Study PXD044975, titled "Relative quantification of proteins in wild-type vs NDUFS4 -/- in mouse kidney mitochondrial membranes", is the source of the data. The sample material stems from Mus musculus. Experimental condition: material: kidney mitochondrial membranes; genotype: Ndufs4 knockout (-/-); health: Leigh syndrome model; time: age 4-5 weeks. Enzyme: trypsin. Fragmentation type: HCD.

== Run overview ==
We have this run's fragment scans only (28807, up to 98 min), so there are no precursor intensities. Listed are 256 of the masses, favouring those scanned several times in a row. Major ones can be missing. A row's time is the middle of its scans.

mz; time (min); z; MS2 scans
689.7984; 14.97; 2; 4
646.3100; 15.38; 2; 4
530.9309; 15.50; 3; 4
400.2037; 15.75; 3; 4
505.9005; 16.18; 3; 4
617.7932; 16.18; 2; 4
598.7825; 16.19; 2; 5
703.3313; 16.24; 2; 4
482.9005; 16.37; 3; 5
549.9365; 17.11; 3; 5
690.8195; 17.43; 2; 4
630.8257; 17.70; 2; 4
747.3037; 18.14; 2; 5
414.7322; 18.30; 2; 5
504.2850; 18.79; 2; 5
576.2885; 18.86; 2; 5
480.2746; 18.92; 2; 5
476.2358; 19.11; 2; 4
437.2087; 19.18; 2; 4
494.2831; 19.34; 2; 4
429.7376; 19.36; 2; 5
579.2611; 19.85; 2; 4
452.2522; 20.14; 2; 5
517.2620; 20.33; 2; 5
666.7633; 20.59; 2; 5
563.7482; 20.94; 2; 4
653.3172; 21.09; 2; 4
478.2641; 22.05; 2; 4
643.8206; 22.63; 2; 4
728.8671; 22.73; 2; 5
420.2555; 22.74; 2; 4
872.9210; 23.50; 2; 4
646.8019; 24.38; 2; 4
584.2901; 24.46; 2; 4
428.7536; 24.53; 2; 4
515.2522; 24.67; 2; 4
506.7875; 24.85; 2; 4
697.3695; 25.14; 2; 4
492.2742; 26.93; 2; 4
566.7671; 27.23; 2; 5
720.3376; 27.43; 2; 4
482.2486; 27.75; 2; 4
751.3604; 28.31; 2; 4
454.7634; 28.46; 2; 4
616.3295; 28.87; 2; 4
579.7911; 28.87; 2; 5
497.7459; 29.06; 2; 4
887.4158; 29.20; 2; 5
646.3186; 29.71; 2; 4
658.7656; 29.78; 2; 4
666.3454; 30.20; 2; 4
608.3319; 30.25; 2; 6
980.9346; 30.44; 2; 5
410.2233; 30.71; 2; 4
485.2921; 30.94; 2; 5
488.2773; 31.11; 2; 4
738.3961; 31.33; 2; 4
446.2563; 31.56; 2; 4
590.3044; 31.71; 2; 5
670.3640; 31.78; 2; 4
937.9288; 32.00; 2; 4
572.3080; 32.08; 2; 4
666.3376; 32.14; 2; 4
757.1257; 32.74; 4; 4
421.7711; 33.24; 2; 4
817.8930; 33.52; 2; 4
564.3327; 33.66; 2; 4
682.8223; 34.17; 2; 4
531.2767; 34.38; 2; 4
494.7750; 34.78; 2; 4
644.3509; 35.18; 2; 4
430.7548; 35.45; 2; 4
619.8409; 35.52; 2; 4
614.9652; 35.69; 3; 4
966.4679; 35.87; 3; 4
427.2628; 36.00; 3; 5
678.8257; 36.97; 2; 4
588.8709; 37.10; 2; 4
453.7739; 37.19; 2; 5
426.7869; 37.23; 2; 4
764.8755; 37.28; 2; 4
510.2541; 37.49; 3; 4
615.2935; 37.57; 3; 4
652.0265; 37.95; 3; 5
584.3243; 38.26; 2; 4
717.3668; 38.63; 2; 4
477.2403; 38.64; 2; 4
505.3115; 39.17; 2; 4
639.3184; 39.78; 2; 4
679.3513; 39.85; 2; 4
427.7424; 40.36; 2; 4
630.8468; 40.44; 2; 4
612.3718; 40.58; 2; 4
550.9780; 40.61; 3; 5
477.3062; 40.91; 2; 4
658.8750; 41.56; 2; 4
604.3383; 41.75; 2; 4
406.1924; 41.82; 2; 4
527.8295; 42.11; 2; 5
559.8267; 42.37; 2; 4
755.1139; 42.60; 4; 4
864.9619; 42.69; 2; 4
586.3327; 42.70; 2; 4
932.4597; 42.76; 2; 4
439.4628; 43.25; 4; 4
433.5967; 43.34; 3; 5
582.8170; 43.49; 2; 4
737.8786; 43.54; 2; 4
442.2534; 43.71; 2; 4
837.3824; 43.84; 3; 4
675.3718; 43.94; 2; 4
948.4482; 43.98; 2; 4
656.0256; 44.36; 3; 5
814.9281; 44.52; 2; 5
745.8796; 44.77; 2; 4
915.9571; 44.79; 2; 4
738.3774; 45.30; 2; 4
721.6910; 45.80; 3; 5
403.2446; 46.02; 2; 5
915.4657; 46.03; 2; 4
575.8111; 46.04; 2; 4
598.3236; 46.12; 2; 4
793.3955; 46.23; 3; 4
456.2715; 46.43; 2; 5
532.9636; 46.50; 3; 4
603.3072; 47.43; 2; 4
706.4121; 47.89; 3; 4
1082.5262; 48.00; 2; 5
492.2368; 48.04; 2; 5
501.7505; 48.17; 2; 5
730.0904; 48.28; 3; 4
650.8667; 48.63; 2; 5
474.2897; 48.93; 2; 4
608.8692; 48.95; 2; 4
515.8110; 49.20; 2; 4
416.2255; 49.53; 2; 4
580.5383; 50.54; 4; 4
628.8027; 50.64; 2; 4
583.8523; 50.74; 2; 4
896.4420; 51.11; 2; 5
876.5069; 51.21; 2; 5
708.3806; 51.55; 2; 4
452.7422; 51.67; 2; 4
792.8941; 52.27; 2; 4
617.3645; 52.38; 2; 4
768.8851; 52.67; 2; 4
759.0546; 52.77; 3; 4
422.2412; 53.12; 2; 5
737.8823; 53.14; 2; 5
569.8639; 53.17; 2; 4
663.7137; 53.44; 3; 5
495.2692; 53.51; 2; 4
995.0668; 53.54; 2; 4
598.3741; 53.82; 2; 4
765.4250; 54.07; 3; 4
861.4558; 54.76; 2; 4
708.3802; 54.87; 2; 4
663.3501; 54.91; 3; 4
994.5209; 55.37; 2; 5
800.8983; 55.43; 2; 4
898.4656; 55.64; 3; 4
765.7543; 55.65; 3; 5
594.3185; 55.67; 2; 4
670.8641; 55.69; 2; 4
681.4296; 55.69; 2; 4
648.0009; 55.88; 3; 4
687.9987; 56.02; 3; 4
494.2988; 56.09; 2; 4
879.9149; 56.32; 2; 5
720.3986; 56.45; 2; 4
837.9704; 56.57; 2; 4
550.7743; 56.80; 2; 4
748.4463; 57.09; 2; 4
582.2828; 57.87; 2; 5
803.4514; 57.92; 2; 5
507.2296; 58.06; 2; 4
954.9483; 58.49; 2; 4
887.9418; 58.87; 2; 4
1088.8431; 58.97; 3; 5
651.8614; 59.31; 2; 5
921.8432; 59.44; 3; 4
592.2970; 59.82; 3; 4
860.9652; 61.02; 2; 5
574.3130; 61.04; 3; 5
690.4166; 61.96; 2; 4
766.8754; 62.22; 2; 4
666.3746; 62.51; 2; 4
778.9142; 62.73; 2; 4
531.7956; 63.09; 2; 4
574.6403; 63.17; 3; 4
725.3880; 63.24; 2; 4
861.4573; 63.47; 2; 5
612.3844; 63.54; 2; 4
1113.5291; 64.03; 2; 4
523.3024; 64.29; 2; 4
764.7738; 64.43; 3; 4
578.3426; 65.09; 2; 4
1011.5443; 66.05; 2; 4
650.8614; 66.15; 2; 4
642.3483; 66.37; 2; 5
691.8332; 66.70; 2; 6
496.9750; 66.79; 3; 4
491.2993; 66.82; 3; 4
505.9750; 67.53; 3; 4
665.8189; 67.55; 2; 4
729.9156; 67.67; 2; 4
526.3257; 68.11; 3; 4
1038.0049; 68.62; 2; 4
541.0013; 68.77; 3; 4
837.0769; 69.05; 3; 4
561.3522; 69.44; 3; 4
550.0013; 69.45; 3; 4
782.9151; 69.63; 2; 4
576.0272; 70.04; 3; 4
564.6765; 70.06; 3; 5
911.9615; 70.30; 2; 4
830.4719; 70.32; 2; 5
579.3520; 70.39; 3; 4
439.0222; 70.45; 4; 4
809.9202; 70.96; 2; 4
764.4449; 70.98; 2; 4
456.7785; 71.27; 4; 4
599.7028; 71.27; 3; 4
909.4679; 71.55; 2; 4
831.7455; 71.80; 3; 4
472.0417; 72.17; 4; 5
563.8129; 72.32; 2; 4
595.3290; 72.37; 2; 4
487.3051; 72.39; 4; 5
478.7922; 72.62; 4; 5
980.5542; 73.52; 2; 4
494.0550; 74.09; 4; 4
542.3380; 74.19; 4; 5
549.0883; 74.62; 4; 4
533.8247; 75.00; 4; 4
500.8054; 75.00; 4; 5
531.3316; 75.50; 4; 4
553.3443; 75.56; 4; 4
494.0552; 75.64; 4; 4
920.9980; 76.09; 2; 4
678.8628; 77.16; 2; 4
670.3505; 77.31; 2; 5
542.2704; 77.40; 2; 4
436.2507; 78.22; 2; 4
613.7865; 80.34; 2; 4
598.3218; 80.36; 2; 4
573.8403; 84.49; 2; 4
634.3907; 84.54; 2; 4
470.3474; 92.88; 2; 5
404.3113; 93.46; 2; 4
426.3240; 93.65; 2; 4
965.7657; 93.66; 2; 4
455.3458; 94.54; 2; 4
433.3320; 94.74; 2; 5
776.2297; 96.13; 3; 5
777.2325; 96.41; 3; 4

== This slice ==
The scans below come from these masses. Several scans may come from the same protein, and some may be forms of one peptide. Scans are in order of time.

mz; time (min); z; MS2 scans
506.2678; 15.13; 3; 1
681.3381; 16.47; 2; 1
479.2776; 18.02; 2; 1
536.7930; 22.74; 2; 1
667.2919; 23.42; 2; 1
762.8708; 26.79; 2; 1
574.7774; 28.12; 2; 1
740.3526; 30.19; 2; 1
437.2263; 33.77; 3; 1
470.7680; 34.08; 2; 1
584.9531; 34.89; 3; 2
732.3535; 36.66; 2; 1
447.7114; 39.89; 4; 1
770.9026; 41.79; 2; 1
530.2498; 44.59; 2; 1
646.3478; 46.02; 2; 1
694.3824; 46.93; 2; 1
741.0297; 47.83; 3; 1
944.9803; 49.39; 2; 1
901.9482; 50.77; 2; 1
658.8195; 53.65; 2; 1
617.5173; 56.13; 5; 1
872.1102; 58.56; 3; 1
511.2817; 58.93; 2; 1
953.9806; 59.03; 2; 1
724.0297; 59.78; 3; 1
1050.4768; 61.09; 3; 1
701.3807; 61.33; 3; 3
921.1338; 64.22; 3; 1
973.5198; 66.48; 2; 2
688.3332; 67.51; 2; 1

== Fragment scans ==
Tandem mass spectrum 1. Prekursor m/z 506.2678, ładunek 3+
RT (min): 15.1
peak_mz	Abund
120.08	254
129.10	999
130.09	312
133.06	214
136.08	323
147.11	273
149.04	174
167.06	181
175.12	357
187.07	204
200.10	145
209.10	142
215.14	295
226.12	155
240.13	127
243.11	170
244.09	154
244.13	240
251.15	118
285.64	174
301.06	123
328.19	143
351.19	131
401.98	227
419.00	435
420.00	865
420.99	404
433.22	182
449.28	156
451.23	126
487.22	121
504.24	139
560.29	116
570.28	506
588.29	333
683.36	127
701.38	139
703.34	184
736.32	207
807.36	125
Match: ELHAHLLAQDKQN
Posterior probability: 0.99
From: Carnitine O-palmitoyltransferase 2, mitochondrial (Cpt2, P52825)
Peak identities:
b5-H2O 570.28
b5 588.29
a2 215.14
y1 133.06
y6 703.34
b4-H2O 433.22
b5-H2O++ 285.64
y2-H2O 243.11
b4++ 226.12
y2-NH3 244.09
y4 504.24
b6 701.38
b6++ 351.19
b6-H2O 683.36
b4 451.23
y4-NH3 487.22
y10-H2O++ 560.29

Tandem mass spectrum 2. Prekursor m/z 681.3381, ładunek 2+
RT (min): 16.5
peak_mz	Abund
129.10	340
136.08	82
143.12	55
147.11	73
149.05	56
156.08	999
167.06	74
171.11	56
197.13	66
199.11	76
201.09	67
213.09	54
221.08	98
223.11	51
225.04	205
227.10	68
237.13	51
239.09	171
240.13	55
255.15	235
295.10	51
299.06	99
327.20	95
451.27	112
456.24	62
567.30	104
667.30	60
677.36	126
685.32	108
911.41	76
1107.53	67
Match: GGDPTKEPEPVVH
Posterior probability: 0.80
Lower-ranked matches: anything else, probability 0.20
From: NADH dehydrogenase [ubiquinone] 1 beta subcomplex subunit 8, mitochondrial (Ndufb8, Q9D6J5), if the peptide is right
Peak identities:
y1 156.08
y2 255.15
y6 677.36
y4 451.27
b7 685.32
internal PTK 327.20
internal PT 199.11
b9 911.41
internal EP 227.10
b11 1107.53
internal PV 197.13
internal PTKE 456.24
b7-H2O 667.30
internal PT-CO 171.11
internal DP 213.09
y2-H2O 237.13

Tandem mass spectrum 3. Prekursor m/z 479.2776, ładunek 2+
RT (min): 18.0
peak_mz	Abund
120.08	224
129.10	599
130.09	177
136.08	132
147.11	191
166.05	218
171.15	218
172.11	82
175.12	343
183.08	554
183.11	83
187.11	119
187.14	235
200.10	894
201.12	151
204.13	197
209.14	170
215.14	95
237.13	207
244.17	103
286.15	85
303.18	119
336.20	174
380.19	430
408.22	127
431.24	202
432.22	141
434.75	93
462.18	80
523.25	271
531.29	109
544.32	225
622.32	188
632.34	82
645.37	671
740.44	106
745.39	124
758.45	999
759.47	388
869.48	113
Match: AQLTLQQR
Posterior probability: 0.99
From: NADH dehydrogenase [ubiquinone] 1 beta subcomplex subunit 7 (Ndufb7, Q9CR61)
Peak identities:
y6 758.45
b2 200.10
y5 645.37
b2-NH3 183.08
y1 175.12
internal LT-CO 187.14
y4 544.32
y3 431.24
y2 303.18
y7-NH3 869.48
y6-H2O 740.44
internal LT 215.14
y7-H2O++ 434.75
y2-NH3 286.15
a2 172.11

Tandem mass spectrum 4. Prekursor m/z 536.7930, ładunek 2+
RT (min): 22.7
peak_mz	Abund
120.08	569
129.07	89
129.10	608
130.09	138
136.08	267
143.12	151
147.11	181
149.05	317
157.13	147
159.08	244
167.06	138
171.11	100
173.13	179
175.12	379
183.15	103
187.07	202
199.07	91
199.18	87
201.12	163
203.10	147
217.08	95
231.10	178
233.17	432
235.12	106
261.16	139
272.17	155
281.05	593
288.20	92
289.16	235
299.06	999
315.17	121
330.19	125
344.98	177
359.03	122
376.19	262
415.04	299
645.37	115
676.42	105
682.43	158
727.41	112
Match: DAQLTLQQR
Posterior probability: 0.30
Lower-ranked matches: anything else, probability 0.70
From: NADH dehydrogenase [ubiquinone] 1 beta subcomplex subunit 7 (Ndufb7, Q9CR61), if the peptide is right
Peak identities:
y1 175.12
a2 159.08
b2 187.07
y5 645.37

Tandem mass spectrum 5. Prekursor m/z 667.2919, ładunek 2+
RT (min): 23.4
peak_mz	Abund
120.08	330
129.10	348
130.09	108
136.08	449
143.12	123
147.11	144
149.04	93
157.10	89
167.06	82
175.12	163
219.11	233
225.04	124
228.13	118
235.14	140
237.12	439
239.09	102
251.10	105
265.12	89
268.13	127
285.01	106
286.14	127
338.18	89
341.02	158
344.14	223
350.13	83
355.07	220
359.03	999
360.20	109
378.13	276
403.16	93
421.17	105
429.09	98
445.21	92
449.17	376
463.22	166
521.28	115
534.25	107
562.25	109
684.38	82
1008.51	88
Match: TYQENYEQMK
Posterior probability: 0.35
Lower-ranked matches: anything else, probability 0.65
From: Methylcrotonoyl-CoA carboxylase beta chain, mitochondrial (Mccc2, Q3ULD5), if the peptide is right
Peak identities:
imm(Y) 136.08
a2 237.12
y1-H2O 129.10
y1 147.11
y1-NH3 130.09
b2 265.12

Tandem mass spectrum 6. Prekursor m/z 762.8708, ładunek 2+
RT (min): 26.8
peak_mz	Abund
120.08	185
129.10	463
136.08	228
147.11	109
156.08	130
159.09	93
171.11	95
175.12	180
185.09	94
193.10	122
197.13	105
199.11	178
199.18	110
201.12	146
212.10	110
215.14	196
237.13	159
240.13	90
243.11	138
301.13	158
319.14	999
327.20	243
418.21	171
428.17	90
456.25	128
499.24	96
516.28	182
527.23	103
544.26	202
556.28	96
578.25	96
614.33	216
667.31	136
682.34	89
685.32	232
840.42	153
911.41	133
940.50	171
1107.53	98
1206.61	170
Match: GGDPTKEPEPVVHY
Posterior probability: 0.90
From: NADH dehydrogenase [ubiquinone] 1 beta subcomplex subunit 8, mitochondrial (Ndufb8, Q9D6J5)
Peak identities:
y2 319.14
internal PTK 327.20
b7 685.32
imm(Y) 136.08
y5 614.33
y3 418.21
b12 1206.61
y2-H2O 301.13
y7 840.42
b7-H2O 667.31
b9 911.41
internal PTKE 456.25
b11 1107.53
b6 556.28
b5 428.17
internal PTKEPE 682.34

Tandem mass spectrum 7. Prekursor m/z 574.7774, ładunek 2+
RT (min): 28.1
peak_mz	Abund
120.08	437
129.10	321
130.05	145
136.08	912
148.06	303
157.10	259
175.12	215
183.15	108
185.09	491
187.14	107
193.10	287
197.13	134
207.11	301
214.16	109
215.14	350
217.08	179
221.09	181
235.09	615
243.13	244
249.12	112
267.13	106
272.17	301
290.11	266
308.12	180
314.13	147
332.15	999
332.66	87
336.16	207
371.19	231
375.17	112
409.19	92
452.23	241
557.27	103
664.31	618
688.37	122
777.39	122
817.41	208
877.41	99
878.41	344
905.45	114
Match: KMDVTIEPSE
Posterior probability: 0.99
From: Methylcrotonoyl-CoA carboxylase beta chain, mitochondrial (Mccc2, Q3ULD5)
Peak identities:
y3 332.15
y2 235.09
y1 148.06
b7 817.41
y2-H2O 217.08
y3-H2O 314.13
y1-H2O 130.05
b6 688.37
b3 375.17
b5-H2O 557.27

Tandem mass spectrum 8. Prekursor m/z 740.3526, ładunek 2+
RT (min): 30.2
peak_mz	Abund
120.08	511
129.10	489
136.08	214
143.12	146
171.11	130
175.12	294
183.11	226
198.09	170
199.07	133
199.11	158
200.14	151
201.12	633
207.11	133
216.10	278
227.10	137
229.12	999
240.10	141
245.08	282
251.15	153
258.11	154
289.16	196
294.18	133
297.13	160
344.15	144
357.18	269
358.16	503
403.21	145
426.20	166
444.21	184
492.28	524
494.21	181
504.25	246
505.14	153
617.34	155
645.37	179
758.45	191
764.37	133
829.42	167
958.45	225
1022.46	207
Match: EMM[+15.9949]DAQLTLQQR
Posterior probability: 0.35
Lower-ranked matches: anything else, probability 0.65
From: NADH dehydrogenase [ubiquinone] 1 beta subcomplex subunit 7 (Ndufb7, Q9CR61), if the peptide is right
Peak identities:
y1 175.12
y6 758.45
y5 645.37
b4-H2O 505.14

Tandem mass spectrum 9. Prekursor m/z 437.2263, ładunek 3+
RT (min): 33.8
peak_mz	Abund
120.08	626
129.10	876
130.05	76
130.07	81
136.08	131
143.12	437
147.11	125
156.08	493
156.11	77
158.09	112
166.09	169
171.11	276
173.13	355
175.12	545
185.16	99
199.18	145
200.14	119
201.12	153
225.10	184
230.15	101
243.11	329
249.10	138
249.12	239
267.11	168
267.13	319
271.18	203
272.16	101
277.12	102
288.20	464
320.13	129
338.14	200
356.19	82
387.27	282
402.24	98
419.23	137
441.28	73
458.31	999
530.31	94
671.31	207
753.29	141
Match: EHAWGDGVAVLR
Posterior probability: 0.99
From: Carnitine O-palmitoyltransferase 2, mitochondrial (Cpt2, P52825)
Peak identities:
y4 458.31
y1 175.12
y2 288.20
y3 387.27
y2-NH3 271.18
b3 338.14
b2 267.11
b7 753.29
b2-H2O 249.10
b3-H2O 320.13
y1-NH3 158.09
y4-NH3 441.28

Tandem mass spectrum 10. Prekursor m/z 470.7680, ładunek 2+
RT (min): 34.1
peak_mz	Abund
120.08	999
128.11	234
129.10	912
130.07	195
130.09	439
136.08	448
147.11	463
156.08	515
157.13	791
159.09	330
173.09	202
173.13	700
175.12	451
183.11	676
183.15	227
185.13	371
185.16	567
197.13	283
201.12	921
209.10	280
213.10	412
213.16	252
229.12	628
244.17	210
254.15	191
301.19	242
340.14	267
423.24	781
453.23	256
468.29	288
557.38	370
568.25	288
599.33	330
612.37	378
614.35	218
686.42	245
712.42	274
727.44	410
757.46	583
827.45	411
Match: LDIMHALK
Posterior probability: 0.99
From: Enoyl-CoA delta isomerase 3, peroxisomal (Eci3, Q78JN3)
Peak identities:
a2 201.12
y1-H2O 129.10
b2 229.12
y1 147.11
y1-NH3 130.09
y7 827.45
y5 599.33
y4 468.29
y6 712.42
internal MHA 340.14
internal IMHA 453.23

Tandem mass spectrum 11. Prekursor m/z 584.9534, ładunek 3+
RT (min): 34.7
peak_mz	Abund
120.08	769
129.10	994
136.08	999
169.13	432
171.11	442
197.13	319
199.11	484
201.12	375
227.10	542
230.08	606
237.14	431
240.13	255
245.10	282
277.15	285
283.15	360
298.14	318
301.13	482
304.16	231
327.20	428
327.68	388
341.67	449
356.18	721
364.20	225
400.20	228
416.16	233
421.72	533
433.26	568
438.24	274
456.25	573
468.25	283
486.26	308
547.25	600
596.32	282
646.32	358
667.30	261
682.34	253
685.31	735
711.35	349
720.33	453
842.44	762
Relative to scan 6, this peptide measures about 228.11 Da heavier. Recurring here: that scan's b7. Shifted by that mass: scan 6's y2 to 547.25 (y4 here), y3 to 646.32 (y5 here), y5 to 842.44 (y7 here).
Match: GGDPTKEPEPVVHYDI
Posterior probability: 0.90
From: NADH dehydrogenase [ubiquinone] 1 beta subcomplex subunit 8, mitochondrial (Ndufb8, Q9D6J5)
Peak identities:
imm(Y) 136.08
y7 842.44
b7 685.31
b3 230.08
y4 547.25
internal PTKE 456.25
internal PVVH 433.26
y7++ 421.72
internal PTK 327.20
y5 646.32
internal PVVHYD 711.35
internal PVVHY 596.32
b7-H2O 667.30
internal PTKEPE 682.34
internal HYD 416.16
internal VHY 400.20

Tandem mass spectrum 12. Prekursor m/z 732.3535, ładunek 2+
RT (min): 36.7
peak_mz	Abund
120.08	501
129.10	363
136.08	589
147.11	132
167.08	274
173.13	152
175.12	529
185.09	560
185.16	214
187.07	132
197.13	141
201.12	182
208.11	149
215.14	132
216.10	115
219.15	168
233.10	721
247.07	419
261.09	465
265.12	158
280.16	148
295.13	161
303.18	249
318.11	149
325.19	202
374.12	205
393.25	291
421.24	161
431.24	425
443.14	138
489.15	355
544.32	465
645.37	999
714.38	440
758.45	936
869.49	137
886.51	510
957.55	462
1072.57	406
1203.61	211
Relative to scan 3, this peptide measures about 506.15 Da heavier. Recurring here: that scan's y1, y2, y3, y4, y5 and y6.
Match: EMMDAQLTLQQR
Posterior probability: 0.99
From: NADH dehydrogenase [ubiquinone] 1 beta subcomplex subunit 7 (Ndufb7, Q9CR61)
Peak identities:
y5 645.37
y6 758.45
a2 233.10
y1 175.12
y7 886.51
b2 261.09
y4 544.32
y8 957.55
y3 431.24
internal MD 247.07
y9 1072.57
b4-H2O 489.15
y2 303.18
y10 1203.61
b3-H2O 374.12
internal MDA 318.11
internal LT-H2O 197.13
y7-NH3 869.49
internal DA 187.07
internal LT 215.14

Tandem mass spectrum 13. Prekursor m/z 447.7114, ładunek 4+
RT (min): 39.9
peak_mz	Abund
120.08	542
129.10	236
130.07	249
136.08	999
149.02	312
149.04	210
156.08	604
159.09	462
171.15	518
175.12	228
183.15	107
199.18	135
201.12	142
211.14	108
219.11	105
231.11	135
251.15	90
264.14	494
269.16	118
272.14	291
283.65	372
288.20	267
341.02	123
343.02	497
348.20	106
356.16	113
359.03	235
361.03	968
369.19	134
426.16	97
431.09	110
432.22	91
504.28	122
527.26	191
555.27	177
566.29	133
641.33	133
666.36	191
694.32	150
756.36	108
Match: RDPWYQWDHSELR
Posterior probability: 0.99
From: NADH dehydrogenase [ubiquinone] 1 beta subcomplex subunit 8, mitochondrial (Ndufb8, Q9D6J5)
Peak identities:
imm(Y) 136.08
imm(W) 159.09
b2 272.14
y2 288.20
y1 175.12
b4 555.27
b3 369.19
y5 641.33
y4 504.28
y6 756.36

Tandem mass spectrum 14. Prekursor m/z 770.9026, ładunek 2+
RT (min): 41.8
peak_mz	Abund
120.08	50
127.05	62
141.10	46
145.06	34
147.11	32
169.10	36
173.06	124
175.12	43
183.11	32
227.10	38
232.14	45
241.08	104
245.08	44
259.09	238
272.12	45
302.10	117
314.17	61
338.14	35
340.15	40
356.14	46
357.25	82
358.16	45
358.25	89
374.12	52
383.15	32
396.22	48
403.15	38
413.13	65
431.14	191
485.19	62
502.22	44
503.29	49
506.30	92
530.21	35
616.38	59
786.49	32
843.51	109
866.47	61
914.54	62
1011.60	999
Match: GDEEVPAGGIITGIGR
Posterior probability: 0.99
From: Methylcrotonoyl-CoA carboxylase beta chain, mitochondrial (Mccc2, Q3ULD5)
Peak identities:
y11 1011.60
internal EE 259.09
b4 431.14
b2 173.06
b3 302.10
y9 843.51
internal EE-H2O 241.08
y11++ 506.30
b4-H2O 413.13
y10 914.54
y6 616.38
internal DEE 374.12
y5 503.29
internal PAGGI 396.22
internal PA-CO 141.10
y2 232.14
internal EEV 358.16
internal DE 245.08
a5 502.22
y1 175.12
internal EEV-H2O 340.15
a4 403.15
internal PA 169.10
b5 530.21
a2 145.06
y8 786.49

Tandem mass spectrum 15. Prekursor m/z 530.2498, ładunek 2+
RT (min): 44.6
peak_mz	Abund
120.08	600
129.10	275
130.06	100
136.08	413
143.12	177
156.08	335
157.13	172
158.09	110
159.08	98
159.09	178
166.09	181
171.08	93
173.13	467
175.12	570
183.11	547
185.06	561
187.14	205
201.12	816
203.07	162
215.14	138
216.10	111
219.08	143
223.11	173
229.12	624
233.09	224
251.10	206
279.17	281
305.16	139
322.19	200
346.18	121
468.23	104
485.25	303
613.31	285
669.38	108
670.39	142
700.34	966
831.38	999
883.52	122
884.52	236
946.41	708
Match: LDMSQYFR
Posterior probability: 0.99
From: Carnitine O-palmitoyltransferase 2, mitochondrial (Cpt2, P52825)
Peak identities:
y6 831.38
y5 700.34
a2 201.12
y7 946.41
b2 229.12
imm(F) 120.08
y1 175.12
imm(Y) 136.08
y3 485.25
y4 613.31
y2 322.19
internal MS 219.08
y2-NH3 305.16
internal SQ 216.10
y1-NH3 158.09
y3-NH3 468.23

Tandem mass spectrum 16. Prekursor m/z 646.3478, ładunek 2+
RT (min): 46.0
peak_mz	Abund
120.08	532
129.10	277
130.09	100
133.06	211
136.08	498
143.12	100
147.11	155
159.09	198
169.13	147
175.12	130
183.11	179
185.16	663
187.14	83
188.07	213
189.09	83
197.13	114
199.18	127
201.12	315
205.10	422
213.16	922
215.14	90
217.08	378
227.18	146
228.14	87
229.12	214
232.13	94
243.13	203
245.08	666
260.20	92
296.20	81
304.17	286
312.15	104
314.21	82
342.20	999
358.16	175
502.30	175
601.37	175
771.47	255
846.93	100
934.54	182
Match: DELYGIVGANLK
Posterior probability: 0.99
From: Methylcrotonoyl-CoA carboxylase beta chain, mitochondrial (Mccc2, Q3ULD5)
Peak identities:
b2 245.08
imm(Y) 136.08
a2 217.08
y1-H2O 129.10
y8 771.47
y9 934.54
y6 601.37
y5 502.30
b3 358.16
y1 147.11
y1-NH3 130.09
y2 260.20
internal VGA 228.14

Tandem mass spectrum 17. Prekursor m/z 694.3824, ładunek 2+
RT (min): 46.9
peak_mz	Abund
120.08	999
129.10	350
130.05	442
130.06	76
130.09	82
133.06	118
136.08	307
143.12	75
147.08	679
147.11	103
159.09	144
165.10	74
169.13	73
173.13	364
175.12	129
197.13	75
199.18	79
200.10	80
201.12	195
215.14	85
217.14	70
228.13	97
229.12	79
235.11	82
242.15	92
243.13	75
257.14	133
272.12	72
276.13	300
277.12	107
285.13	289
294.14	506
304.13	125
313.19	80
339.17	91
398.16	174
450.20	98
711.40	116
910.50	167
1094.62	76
Match: KLSPDAVAQLAFQ
Posterior probability: 0.85
Lower-ranked matches: anything else, probability 0.15
From: Carnitine O-palmitoyltransferase 2, mitochondrial (Cpt2, P52825)
Peak identities:
imm(F) 120.08
y1 147.08
y2 294.14
y1-NH3 130.05
internal LS-CO 173.13
y2-H2O 276.13
internal LS 201.12
b9 910.50
b7 711.40
y2-NH3 277.12
internal QL 242.15
internal AQ 200.10
internal AQL 313.19
b11 1094.62

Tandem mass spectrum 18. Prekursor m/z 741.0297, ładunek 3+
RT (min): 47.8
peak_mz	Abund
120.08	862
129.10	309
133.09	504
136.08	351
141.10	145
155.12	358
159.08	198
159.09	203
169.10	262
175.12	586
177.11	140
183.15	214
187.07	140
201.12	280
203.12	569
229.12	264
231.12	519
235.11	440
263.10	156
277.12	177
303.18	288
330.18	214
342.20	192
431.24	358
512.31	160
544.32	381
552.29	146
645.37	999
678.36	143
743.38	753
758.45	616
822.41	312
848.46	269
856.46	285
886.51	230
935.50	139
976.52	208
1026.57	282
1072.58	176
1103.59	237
Relative to scan 12, this peptide measures about 757.37 Da heavier. Recurring here: that scan's y1, y2, y3, y4, y5, y6, y7 and y9.
Match: VMVATQQEMMDAQLTLQQR
Posterior probability: 0.99
From: NADH dehydrogenase [ubiquinone] 1 beta subcomplex subunit 7 (Ndufb7, Q9CR61)
Peak identities:
y5 645.37
y6 758.45
y1 175.12
a2 203.12
b2 231.12
y4 544.32
y3 431.24
y2 303.18
y7 886.51
b3 330.18
y9 1072.58

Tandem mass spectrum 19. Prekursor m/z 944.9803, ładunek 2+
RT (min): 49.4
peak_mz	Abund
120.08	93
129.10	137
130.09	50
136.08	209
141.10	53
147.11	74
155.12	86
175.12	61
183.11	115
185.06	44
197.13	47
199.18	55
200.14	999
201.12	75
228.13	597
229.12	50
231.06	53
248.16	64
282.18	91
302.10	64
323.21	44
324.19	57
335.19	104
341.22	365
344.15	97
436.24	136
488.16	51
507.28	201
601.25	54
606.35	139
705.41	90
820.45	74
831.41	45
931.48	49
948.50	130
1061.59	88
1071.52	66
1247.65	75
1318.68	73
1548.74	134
Match: NLIN[+0.9840]DAGEIQDVVATSTK
Posterior probability: 0.95
From: Enoyl-CoA delta isomerase 3, peroxisomal (Eci3, Q78JN3)
Peak identities:
a2 200.14
b2 228.13
b3 341.22
y5 507.28
y6 606.35
y1-H2O 129.10
y4 436.24
y15 1548.74
y9 948.50
y3 335.19
internal IN[+0.9840]D 344.15
y7 705.41
y10 1061.59
internal IN[+0.9840]-CO 201.12
y12 1247.65
y1 147.11
y8 820.45
y13 1318.68
y2 248.16
internal N[+0.9840]DA 302.10
b3-NH3 324.19
internal N[+0.9840]D 231.06
internal IN[+0.9840] 229.12
y1-NH3 130.09
y9-NH3 931.48
y16++ 831.41
b3-H2O 323.21

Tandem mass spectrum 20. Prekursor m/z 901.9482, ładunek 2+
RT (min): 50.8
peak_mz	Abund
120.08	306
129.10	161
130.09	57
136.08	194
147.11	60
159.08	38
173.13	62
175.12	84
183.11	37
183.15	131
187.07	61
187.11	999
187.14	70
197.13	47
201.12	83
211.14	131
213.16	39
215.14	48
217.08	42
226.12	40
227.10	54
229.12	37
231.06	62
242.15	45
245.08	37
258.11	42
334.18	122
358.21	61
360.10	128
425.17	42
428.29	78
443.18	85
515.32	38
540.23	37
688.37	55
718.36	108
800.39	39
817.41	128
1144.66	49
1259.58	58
Match: KMDVTIEPSEEPLFPA
Posterior probability: 0.90
From: Methylcrotonoyl-CoA carboxylase beta chain, mitochondrial (Mccc2, Q3ULD5)
Peak identities:
y2 187.11
imm(F) 120.08
internal PL-CO 183.15
internal PL 211.14
b7 817.41
y3 334.18
internal EPSE 443.18
internal VT 201.12
internal TI-CO 187.14
internal VT-CO 173.13
internal PLF 358.21
b11 1259.58
b6 688.37
internal EP 227.10
internal TI 215.14
internal TI-H2O 197.13
internal SE 217.08
b7-NH3 800.39
internal VT-H2O 183.11
internal PSEEP 540.23

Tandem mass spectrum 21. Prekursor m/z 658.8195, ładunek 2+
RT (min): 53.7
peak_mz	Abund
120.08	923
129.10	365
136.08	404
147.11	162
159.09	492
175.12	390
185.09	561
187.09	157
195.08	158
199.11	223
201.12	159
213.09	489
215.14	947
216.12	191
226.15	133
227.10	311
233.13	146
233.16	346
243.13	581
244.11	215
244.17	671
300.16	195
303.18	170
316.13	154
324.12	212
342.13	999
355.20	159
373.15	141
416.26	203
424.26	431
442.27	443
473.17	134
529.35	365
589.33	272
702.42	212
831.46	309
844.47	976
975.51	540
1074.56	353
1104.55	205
Match: DPEMWELLQR
Posterior probability: 0.99
From: Serine hydroxymethyltransferase, mitochondrial (Shmt2, Q9CZN7)
Peak identities:
b3 342.13
y6 844.47
internal EL-CO 215.14
internal EL 243.13
a2 185.09
y7 975.51
imm(W) 159.09
b2 213.09
y1 175.12
y4 529.35
internal PE 227.10
internal PE-CO 199.11
b3-H2O 324.12
y8 1104.55
y3 416.26
y2 303.18
b2-H2O 195.08
internal WE 316.13
b4 473.17

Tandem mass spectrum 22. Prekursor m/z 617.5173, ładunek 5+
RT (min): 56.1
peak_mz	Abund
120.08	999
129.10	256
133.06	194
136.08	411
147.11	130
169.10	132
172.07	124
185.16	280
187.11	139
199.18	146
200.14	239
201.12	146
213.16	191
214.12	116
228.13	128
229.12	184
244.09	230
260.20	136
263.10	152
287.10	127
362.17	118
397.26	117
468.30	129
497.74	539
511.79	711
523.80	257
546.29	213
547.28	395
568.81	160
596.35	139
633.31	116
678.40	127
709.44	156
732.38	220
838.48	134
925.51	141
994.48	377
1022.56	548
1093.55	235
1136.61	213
Match: KGHFYVFDVLDQDGNIVNPSEIQAHLK
Posterior probability: 0.99
From: Carnitine O-palmitoyltransferase 2, mitochondrial (Cpt2, P52825)
Peak identities:
imm(F) 120.08
y9++ 511.79
y9 1022.56
b8++ 497.74
imm(Y) 136.08
b9++ 547.28
b8 994.48
internal VL-CO 185.16
y1-H2O 129.10
internal NI-CO 200.14
b9 1093.55
internal DQ 244.09
b6 732.38
y10 1136.61
internal VL 213.16
internal LD 229.12
y10++ 568.81
y6 709.44
internal FD 263.10
internal LD-CO 201.12
y8 925.51
y5 596.35
y2 260.20
y7 838.48
b2-NH3 169.10
y1 147.11
y4 468.30
internal NI 228.13
internal DGN 287.10
internal GN 172.07
internal VFD 362.17
y3 397.26
internal VN 214.12
b5 633.31

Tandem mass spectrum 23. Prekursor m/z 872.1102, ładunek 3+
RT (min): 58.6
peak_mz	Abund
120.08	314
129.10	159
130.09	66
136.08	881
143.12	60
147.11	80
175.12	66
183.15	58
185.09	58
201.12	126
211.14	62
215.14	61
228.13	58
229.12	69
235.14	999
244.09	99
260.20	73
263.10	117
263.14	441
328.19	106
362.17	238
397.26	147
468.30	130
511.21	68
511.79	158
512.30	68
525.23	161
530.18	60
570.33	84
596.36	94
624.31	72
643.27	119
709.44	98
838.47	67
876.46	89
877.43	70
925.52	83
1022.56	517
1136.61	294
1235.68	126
Against scan 22, this peptide measures about 469.24 Da lighter. Shared peaks include that scan's y4, y5, y6, y7, y8, y9, y9++ and y10. Shifted by that mass: that scan's b6 to 263.14 (b2 here), b8 to 525.23 (b4 here), b9 to 624.31 (b5 here).
Match: YVFDVLDQDGNIVNPSEIQAHLK
Posterior probability: 0.99
From: Carnitine O-palmitoyltransferase 2, mitochondrial (Cpt2, P52825)
Peak identities:
a2 235.14
imm(Y) 136.08
y9 1022.56
b2 263.14
imm(F) 120.08
y10 1136.61
internal VFD 362.17
b4 525.23
y1-H2O 129.10
y9++ 511.79
y3 397.26
y4 468.30
internal LD-CO 201.12
y11 1235.68
internal FD 263.10
internal DVL 328.19
internal DQ 244.09
y6 709.44
y5 596.36
y8 925.52
y1 147.11
y2 260.20
b5 624.31
internal LD 229.12
y7 838.47
y1-NH3 130.09
internal NI 228.13
internal PS 185.09

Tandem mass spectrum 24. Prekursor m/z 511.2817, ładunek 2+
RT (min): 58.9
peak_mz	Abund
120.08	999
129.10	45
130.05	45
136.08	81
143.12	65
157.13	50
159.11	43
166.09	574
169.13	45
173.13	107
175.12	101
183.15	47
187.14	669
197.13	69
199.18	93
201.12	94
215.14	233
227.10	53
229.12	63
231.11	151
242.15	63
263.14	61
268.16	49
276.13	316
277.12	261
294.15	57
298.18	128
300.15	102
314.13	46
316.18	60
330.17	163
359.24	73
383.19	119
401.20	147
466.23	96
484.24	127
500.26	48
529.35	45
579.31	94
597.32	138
Match: TLTIDAIQF
Posterior probability: 0.98
From: Carnitine O-palmitoyltransferase 2, mitochondrial (Cpt2, P52825)
Peak identities:
imm(F) 120.08
a2 187.14
y1 166.09
y2-H2O 276.13
y2-NH3 277.12
b2 215.14
internal TID 330.17
internal TIDA 401.20
b6-H2O 597.32
b3-H2O 298.18
internal IDA 300.15
internal ID-CO 201.12
b2-H2O 197.13
internal ID 229.12
internal IQ 242.15
b3 316.18
y2 294.15

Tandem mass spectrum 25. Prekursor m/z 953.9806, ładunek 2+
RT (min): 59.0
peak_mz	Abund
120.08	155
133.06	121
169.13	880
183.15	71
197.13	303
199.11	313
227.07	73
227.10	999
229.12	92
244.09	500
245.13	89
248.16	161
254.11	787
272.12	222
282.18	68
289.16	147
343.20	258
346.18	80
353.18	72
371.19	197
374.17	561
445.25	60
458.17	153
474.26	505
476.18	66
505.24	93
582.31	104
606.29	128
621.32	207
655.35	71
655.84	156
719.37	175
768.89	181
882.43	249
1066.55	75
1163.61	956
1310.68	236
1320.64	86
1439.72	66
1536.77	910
Match: SSPVPEFPLAYLTSENR
Posterior probability: 0.99
From: Carnitine O-palmitoyltransferase 2, mitochondrial (Cpt2, P52825)
Peak identities:
internal PE 227.10
y10 1163.61
y13 1536.77
internal PV-CO 169.13
b3-H2O 254.11
internal PEF 374.17
internal EN 244.09
internal PE-CO 199.11
internal PV 197.13
a4 343.20
y7 882.43
y11 1310.68
b3 272.12
b4 371.19
y13++ 768.89
y6 719.37
y11++ 655.84
imm(F) 120.08
y2 289.16
y5 606.29
y10++ 582.31
y4 505.24
internal FP 245.13
y9 1066.55
b4-H2O 353.18
internal PLA 282.18
y12 1439.72
internal PLAY 445.25

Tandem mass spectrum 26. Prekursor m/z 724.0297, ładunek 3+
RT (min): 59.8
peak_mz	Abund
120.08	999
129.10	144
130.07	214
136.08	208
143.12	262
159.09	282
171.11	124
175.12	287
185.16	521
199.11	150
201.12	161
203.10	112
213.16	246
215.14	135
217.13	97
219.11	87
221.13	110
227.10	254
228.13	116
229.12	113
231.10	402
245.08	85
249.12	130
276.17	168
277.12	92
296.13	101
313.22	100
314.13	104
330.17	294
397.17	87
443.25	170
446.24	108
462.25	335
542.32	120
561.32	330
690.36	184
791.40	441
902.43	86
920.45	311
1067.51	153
Match: LVTEVFPESTFETEVWTR
Posterior probability: 0.99
From: Enoyl-CoA delta isomerase 3, peroxisomal (Eci3, Q78JN3) (or a close relative)
Peak identities:
imm(F) 120.08
a2 185.16
y6 791.40
internal TE 231.10
y3 462.25
y4 561.32
y7 920.45
internal VTE 330.17
y1 175.12
imm(W) 159.09
internal PE 227.10
b2 213.16
y5 690.36
b4 443.25
y2 276.17
internal VT 201.12
y8 1067.51
internal PE-CO 199.11
internal TF 249.12
b5 542.32
internal EV 229.12
internal TE-CO 203.10
internal TF-CO 221.13
internal PES 314.13
internal PES-H2O 296.13
internal FE 277.12
y7-H2O 902.43

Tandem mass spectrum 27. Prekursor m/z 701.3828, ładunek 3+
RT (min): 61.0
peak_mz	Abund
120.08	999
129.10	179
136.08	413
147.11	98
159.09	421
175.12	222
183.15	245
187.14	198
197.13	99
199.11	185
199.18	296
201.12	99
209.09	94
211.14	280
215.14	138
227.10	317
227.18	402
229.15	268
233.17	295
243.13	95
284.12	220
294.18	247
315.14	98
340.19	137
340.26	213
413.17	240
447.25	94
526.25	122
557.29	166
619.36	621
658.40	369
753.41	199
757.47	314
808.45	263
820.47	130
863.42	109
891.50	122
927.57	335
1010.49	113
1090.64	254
Match: EPLFPADELYGIVGANLKR
Posterior probability: 0.90
From: Methylcrotonoyl-CoA carboxylase beta chain, mitochondrial (Mccc2, Q3ULD5)
Peak identities:
imm(F) 120.08
imm(Y) 136.08
y6 658.40
y9 927.57
b2 227.10
y7 757.47
internal PL 211.14
y15++ 808.45
y10 1090.64
internal PL-CO 183.15
internal PADE 413.17
y1 175.12
internal PAD 284.12
a2 199.11
internal EL-CO 215.14
b3 340.19
internal PADEL 526.25
internal EL 243.13
b2-H2O 209.09

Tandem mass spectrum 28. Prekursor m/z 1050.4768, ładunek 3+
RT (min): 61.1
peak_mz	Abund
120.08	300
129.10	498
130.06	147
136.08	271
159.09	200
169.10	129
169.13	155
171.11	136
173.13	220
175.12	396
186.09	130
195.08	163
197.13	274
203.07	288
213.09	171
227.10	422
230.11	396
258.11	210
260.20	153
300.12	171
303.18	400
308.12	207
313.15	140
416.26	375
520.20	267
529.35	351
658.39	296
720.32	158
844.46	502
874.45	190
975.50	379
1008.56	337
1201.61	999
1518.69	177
Against scan 21, this peptide measures about 1832.78 Da heavier. Recurring here: scan 21's y1, y2, y3, y4, y6 and y7.
Match: TQAGEAAGGWTGQESLSDSDPEMWELLQR
Posterior probability: 0.90
From: Serine hydroxymethyltransferase, mitochondrial (Shmt2, Q9CZN7)
Peak identities:
y9 1201.61
y6 844.46
internal PE 227.10
y2 303.18
b2 230.11
y1 175.12
y7 975.50
y3 416.26
y4 529.35
y5 658.39
internal SD 203.07
internal QE 258.11
imm(W) 159.09
y12 1518.69
b2-NH3 213.09
internal SDP 300.12
internal GQ 186.09

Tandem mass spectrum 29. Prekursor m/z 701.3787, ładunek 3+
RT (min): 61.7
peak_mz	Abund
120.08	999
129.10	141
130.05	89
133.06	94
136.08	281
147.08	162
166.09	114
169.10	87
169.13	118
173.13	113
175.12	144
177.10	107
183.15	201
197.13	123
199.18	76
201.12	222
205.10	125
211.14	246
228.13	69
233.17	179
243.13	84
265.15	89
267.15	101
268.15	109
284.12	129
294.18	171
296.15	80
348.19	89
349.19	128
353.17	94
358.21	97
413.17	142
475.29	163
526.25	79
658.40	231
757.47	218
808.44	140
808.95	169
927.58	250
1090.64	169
Same precursor as scan 27. Recurring here: that scan's y1, y6, y7, y9, y10 and y15++.
Match: EPLFPADELYGIVGANLKR
Posterior probability: 0.90
From: Methylcrotonoyl-CoA carboxylase beta chain, mitochondrial (Mccc2, Q3ULD5)
Peak identities:
imm(F) 120.08
imm(Y) 136.08
y9 927.58
y6 658.40
y7 757.47
y15++ M+1 808.95
y10 1090.64
y1 175.12
internal PADE 413.17
y15++ 808.44
internal PAD 284.12
internal PLF 358.21
internal PADEL 526.25
internal VGA 228.13

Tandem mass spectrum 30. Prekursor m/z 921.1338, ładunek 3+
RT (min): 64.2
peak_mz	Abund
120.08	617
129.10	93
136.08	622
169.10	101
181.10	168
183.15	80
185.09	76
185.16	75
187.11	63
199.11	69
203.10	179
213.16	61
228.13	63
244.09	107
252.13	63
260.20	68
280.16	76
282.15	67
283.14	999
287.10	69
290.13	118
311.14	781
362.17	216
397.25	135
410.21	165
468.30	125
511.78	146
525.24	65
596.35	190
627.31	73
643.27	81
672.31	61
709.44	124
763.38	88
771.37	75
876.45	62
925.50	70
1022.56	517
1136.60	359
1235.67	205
Against scan 23, the neutral mass is about 147.07 Da heavier. The peaks in common include scan 23's y4, y5, y6, y8, y9, y9++, y10 and y11. Shifted by that mass: scan 23's b2 to 410.21 (b3 here), b4 to 672.31 (b5 here), b5 to 771.37 (b6 here).
Match: FYVFDVLDQDGNIVNPSEIQAHLK
Posterior probability: 0.99
From: Carnitine O-palmitoyltransferase 2, mitochondrial (Cpt2, P52825)
Peak identities:
a2 283.14
b2 311.14
imm(Y) 136.08
imm(F) 120.08
y9 1022.56
y10 1136.60
internal VFD 362.17
y11 1235.67
y5 596.35
b3 410.21
y9++ 511.78
y3 397.25
y4 468.30
y6 709.44
internal DQ 244.09
y1-H2O 129.10
internal PS 185.09
b6 771.37
internal VL-CO 185.16
y8 925.50
internal DGN 287.10
y2 260.20
internal YVFD 525.24
internal NI 228.13
b5 672.31
internal VL 213.16

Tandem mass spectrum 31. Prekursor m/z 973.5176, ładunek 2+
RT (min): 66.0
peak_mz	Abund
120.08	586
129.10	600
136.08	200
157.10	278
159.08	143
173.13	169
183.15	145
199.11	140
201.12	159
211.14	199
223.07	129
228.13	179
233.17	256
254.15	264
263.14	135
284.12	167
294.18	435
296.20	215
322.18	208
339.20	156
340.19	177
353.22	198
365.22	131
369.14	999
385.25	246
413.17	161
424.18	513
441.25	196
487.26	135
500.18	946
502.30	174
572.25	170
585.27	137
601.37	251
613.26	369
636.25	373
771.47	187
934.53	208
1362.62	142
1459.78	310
Compared with scan 29, this peptide measures about 156.09 Da lighter. Moved by the same mass: that scan's y6 to 502.30 (y5 here), y7 to 601.37 (y6 here), y9 to 771.47 (y8 here), y10 to 934.53 (y9 here).
Match: EPLFPADELYGIVGANLK
Posterior probability: 0.90
From: Methylcrotonoyl-CoA carboxylase beta chain, mitochondrial (Mccc2, Q3ULD5)
Peak identities:
y1-H2O 129.10
imm(F) 120.08
y14 1459.78
y6 601.37
y9 934.53
b3-H2O 322.18
imm(Y) 136.08
y8 771.47
internal VGA 228.13
b3 340.19
y5 502.30
internal PAD 284.12
internal PADE 413.17
a2 199.11
b4 487.26

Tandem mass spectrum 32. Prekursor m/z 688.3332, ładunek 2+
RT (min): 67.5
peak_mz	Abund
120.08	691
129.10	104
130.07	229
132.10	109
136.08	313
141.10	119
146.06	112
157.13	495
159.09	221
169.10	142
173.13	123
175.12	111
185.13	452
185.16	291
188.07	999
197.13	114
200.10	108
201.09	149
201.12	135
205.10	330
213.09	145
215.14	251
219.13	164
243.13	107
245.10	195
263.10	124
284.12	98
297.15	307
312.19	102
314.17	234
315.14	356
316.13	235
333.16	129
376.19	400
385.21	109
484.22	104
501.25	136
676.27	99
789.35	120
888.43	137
Match: ALEAFDLDPAQW
Posterior probability: 0.99
From: Serine hydroxymethyltransferase, mitochondrial (Shmt2, Q9CZN7)
Peak identities:
imm(F) 120.08
a2 157.13
b2 185.13
internal FDL 376.19
y2-H2O 315.14
y1 205.10
internal PAQ 297.15
b3 314.17
imm(W) 159.09
y4 501.25
y2 333.16
b4 385.21
y4-NH3 484.22
internal DPA 284.12

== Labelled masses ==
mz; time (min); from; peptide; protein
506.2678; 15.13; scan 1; ELHAHLLAQDKQN; Cpt2
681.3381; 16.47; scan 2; GGDPTKEPEPVVH (uncertain); Ndufb8, if the peptide is right
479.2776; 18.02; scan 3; AQLTLQQR; Ndufb7
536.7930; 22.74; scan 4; DAQLTLQQR (only a guess); Ndufb7, if the peptide is right
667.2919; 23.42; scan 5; TYQENYEQMK (only a guess); Mccc2, if the peptide is right
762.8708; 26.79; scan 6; GGDPTKEPEPVVHY; Ndufb8
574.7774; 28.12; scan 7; KMDVTIEPSE; Mccc2
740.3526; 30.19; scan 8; EMM[+15.9949]DAQLTLQQR (only a guess); Ndufb7, if the peptide is right
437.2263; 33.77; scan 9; EHAWGDGVAVLR; Cpt2
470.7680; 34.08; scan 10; LDIMHALK; Eci3
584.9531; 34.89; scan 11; GGDPTKEPEPVVHYDI; Ndufb8
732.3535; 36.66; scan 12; EMMDAQLTLQQR; Ndufb7
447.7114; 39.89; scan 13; RDPWYQWDHSELR; Ndufb8
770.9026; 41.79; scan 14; GDEEVPAGGIITGIGR; Mccc2
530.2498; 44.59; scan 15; LDMSQYFR; Cpt2
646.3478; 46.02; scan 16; DELYGIVGANLK; Mccc2
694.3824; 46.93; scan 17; KLSPDAVAQLAFQ; Cpt2
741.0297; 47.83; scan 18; VMVATQQEMMDAQLTLQQR; Ndufb7
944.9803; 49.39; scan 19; NLIN[+0.9840]DAGEIQDVVATSTK; Eci3
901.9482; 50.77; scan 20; KMDVTIEPSEEPLFPA; Mccc2
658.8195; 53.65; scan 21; DPEMWELLQR; Shmt2
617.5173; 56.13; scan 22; KGHFYVFDVLDQDGNIVNPSEIQAHLK; Cpt2
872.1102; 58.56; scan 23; YVFDVLDQDGNIVNPSEIQAHLK; Cpt2
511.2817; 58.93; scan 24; TLTIDAIQF; Cpt2
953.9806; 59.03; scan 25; SSPVPEFPLAYLTSENR; Cpt2
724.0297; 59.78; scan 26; LVTEVFPESTFETEVWTR; Eci3 (or a close relative)
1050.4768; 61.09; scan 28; TQAGEAAGGWTGQESLSDSDPEMWELLQR; Shmt2
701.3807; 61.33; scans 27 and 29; EPLFPADELYGIVGANLKR; Mccc2
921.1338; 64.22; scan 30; FYVFDVLDQDGNIVNPSEIQAHLK; Cpt2
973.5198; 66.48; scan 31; EPLFPADELYGIVGANLK; Mccc2
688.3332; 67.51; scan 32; ALEAFDLDPAQW; Shmt2

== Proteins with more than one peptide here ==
- Scans 1, 9, 15, 17, 22, 23, 24, 25 and 30: 9 peptides of Carnitine O-palmitoyltransferase 2, mitochondrial (Cpt2, P52825). These scans cover residues 94-106, 212-219, 248-274, 280-296, 371-382, 440-448 and 460-472 of its 658 residues.
- Scans 3, 12 and 18: 3 peptides of NADH dehydrogenase [ubiquinone] 1 beta subcomplex subunit 7 (Ndufb7, Q9CR61). These scans cover residues 38-56 of its 137 residues. Scans 4 and 8 may belong here too.
- Scans 6, 11 and 13: 3 peptides of NADH dehydrogenase [ubiquinone] 1 beta subcomplex subunit 8, mitochondrial (Ndufb8, Q9D6J5). These scans cover residues 86-98 and 171-186 of its 186 residues. Scan 2 may belong here too.
- Scans 7, 14, 16, 20, 27, 29 and 31: 6 peptides of Methylcrotonoyl-CoA carboxylase beta chain, mitochondrial (Mccc2, Q3ULD5). These scans cover residues 110-125 and 299-327 of its 563 residues. Scan 5 may belong here too.
- Scans 10, 19 and 26: 3 peptides of Enoyl-CoA delta isomerase 3, peroxisomal (Eci3, Q78JN3). These scans cover residues 92-99, 126-143 and 237-254 of its 317 residues. 1 of the peptides could also come from a close relative.
- Scans 21, 28 and 32: 3 peptides of Serine hydroxymethyltransferase, mitochondrial (Shmt2, Q9CZN7). These scans cover residues 34-62 and 123-134 of its 504 residues.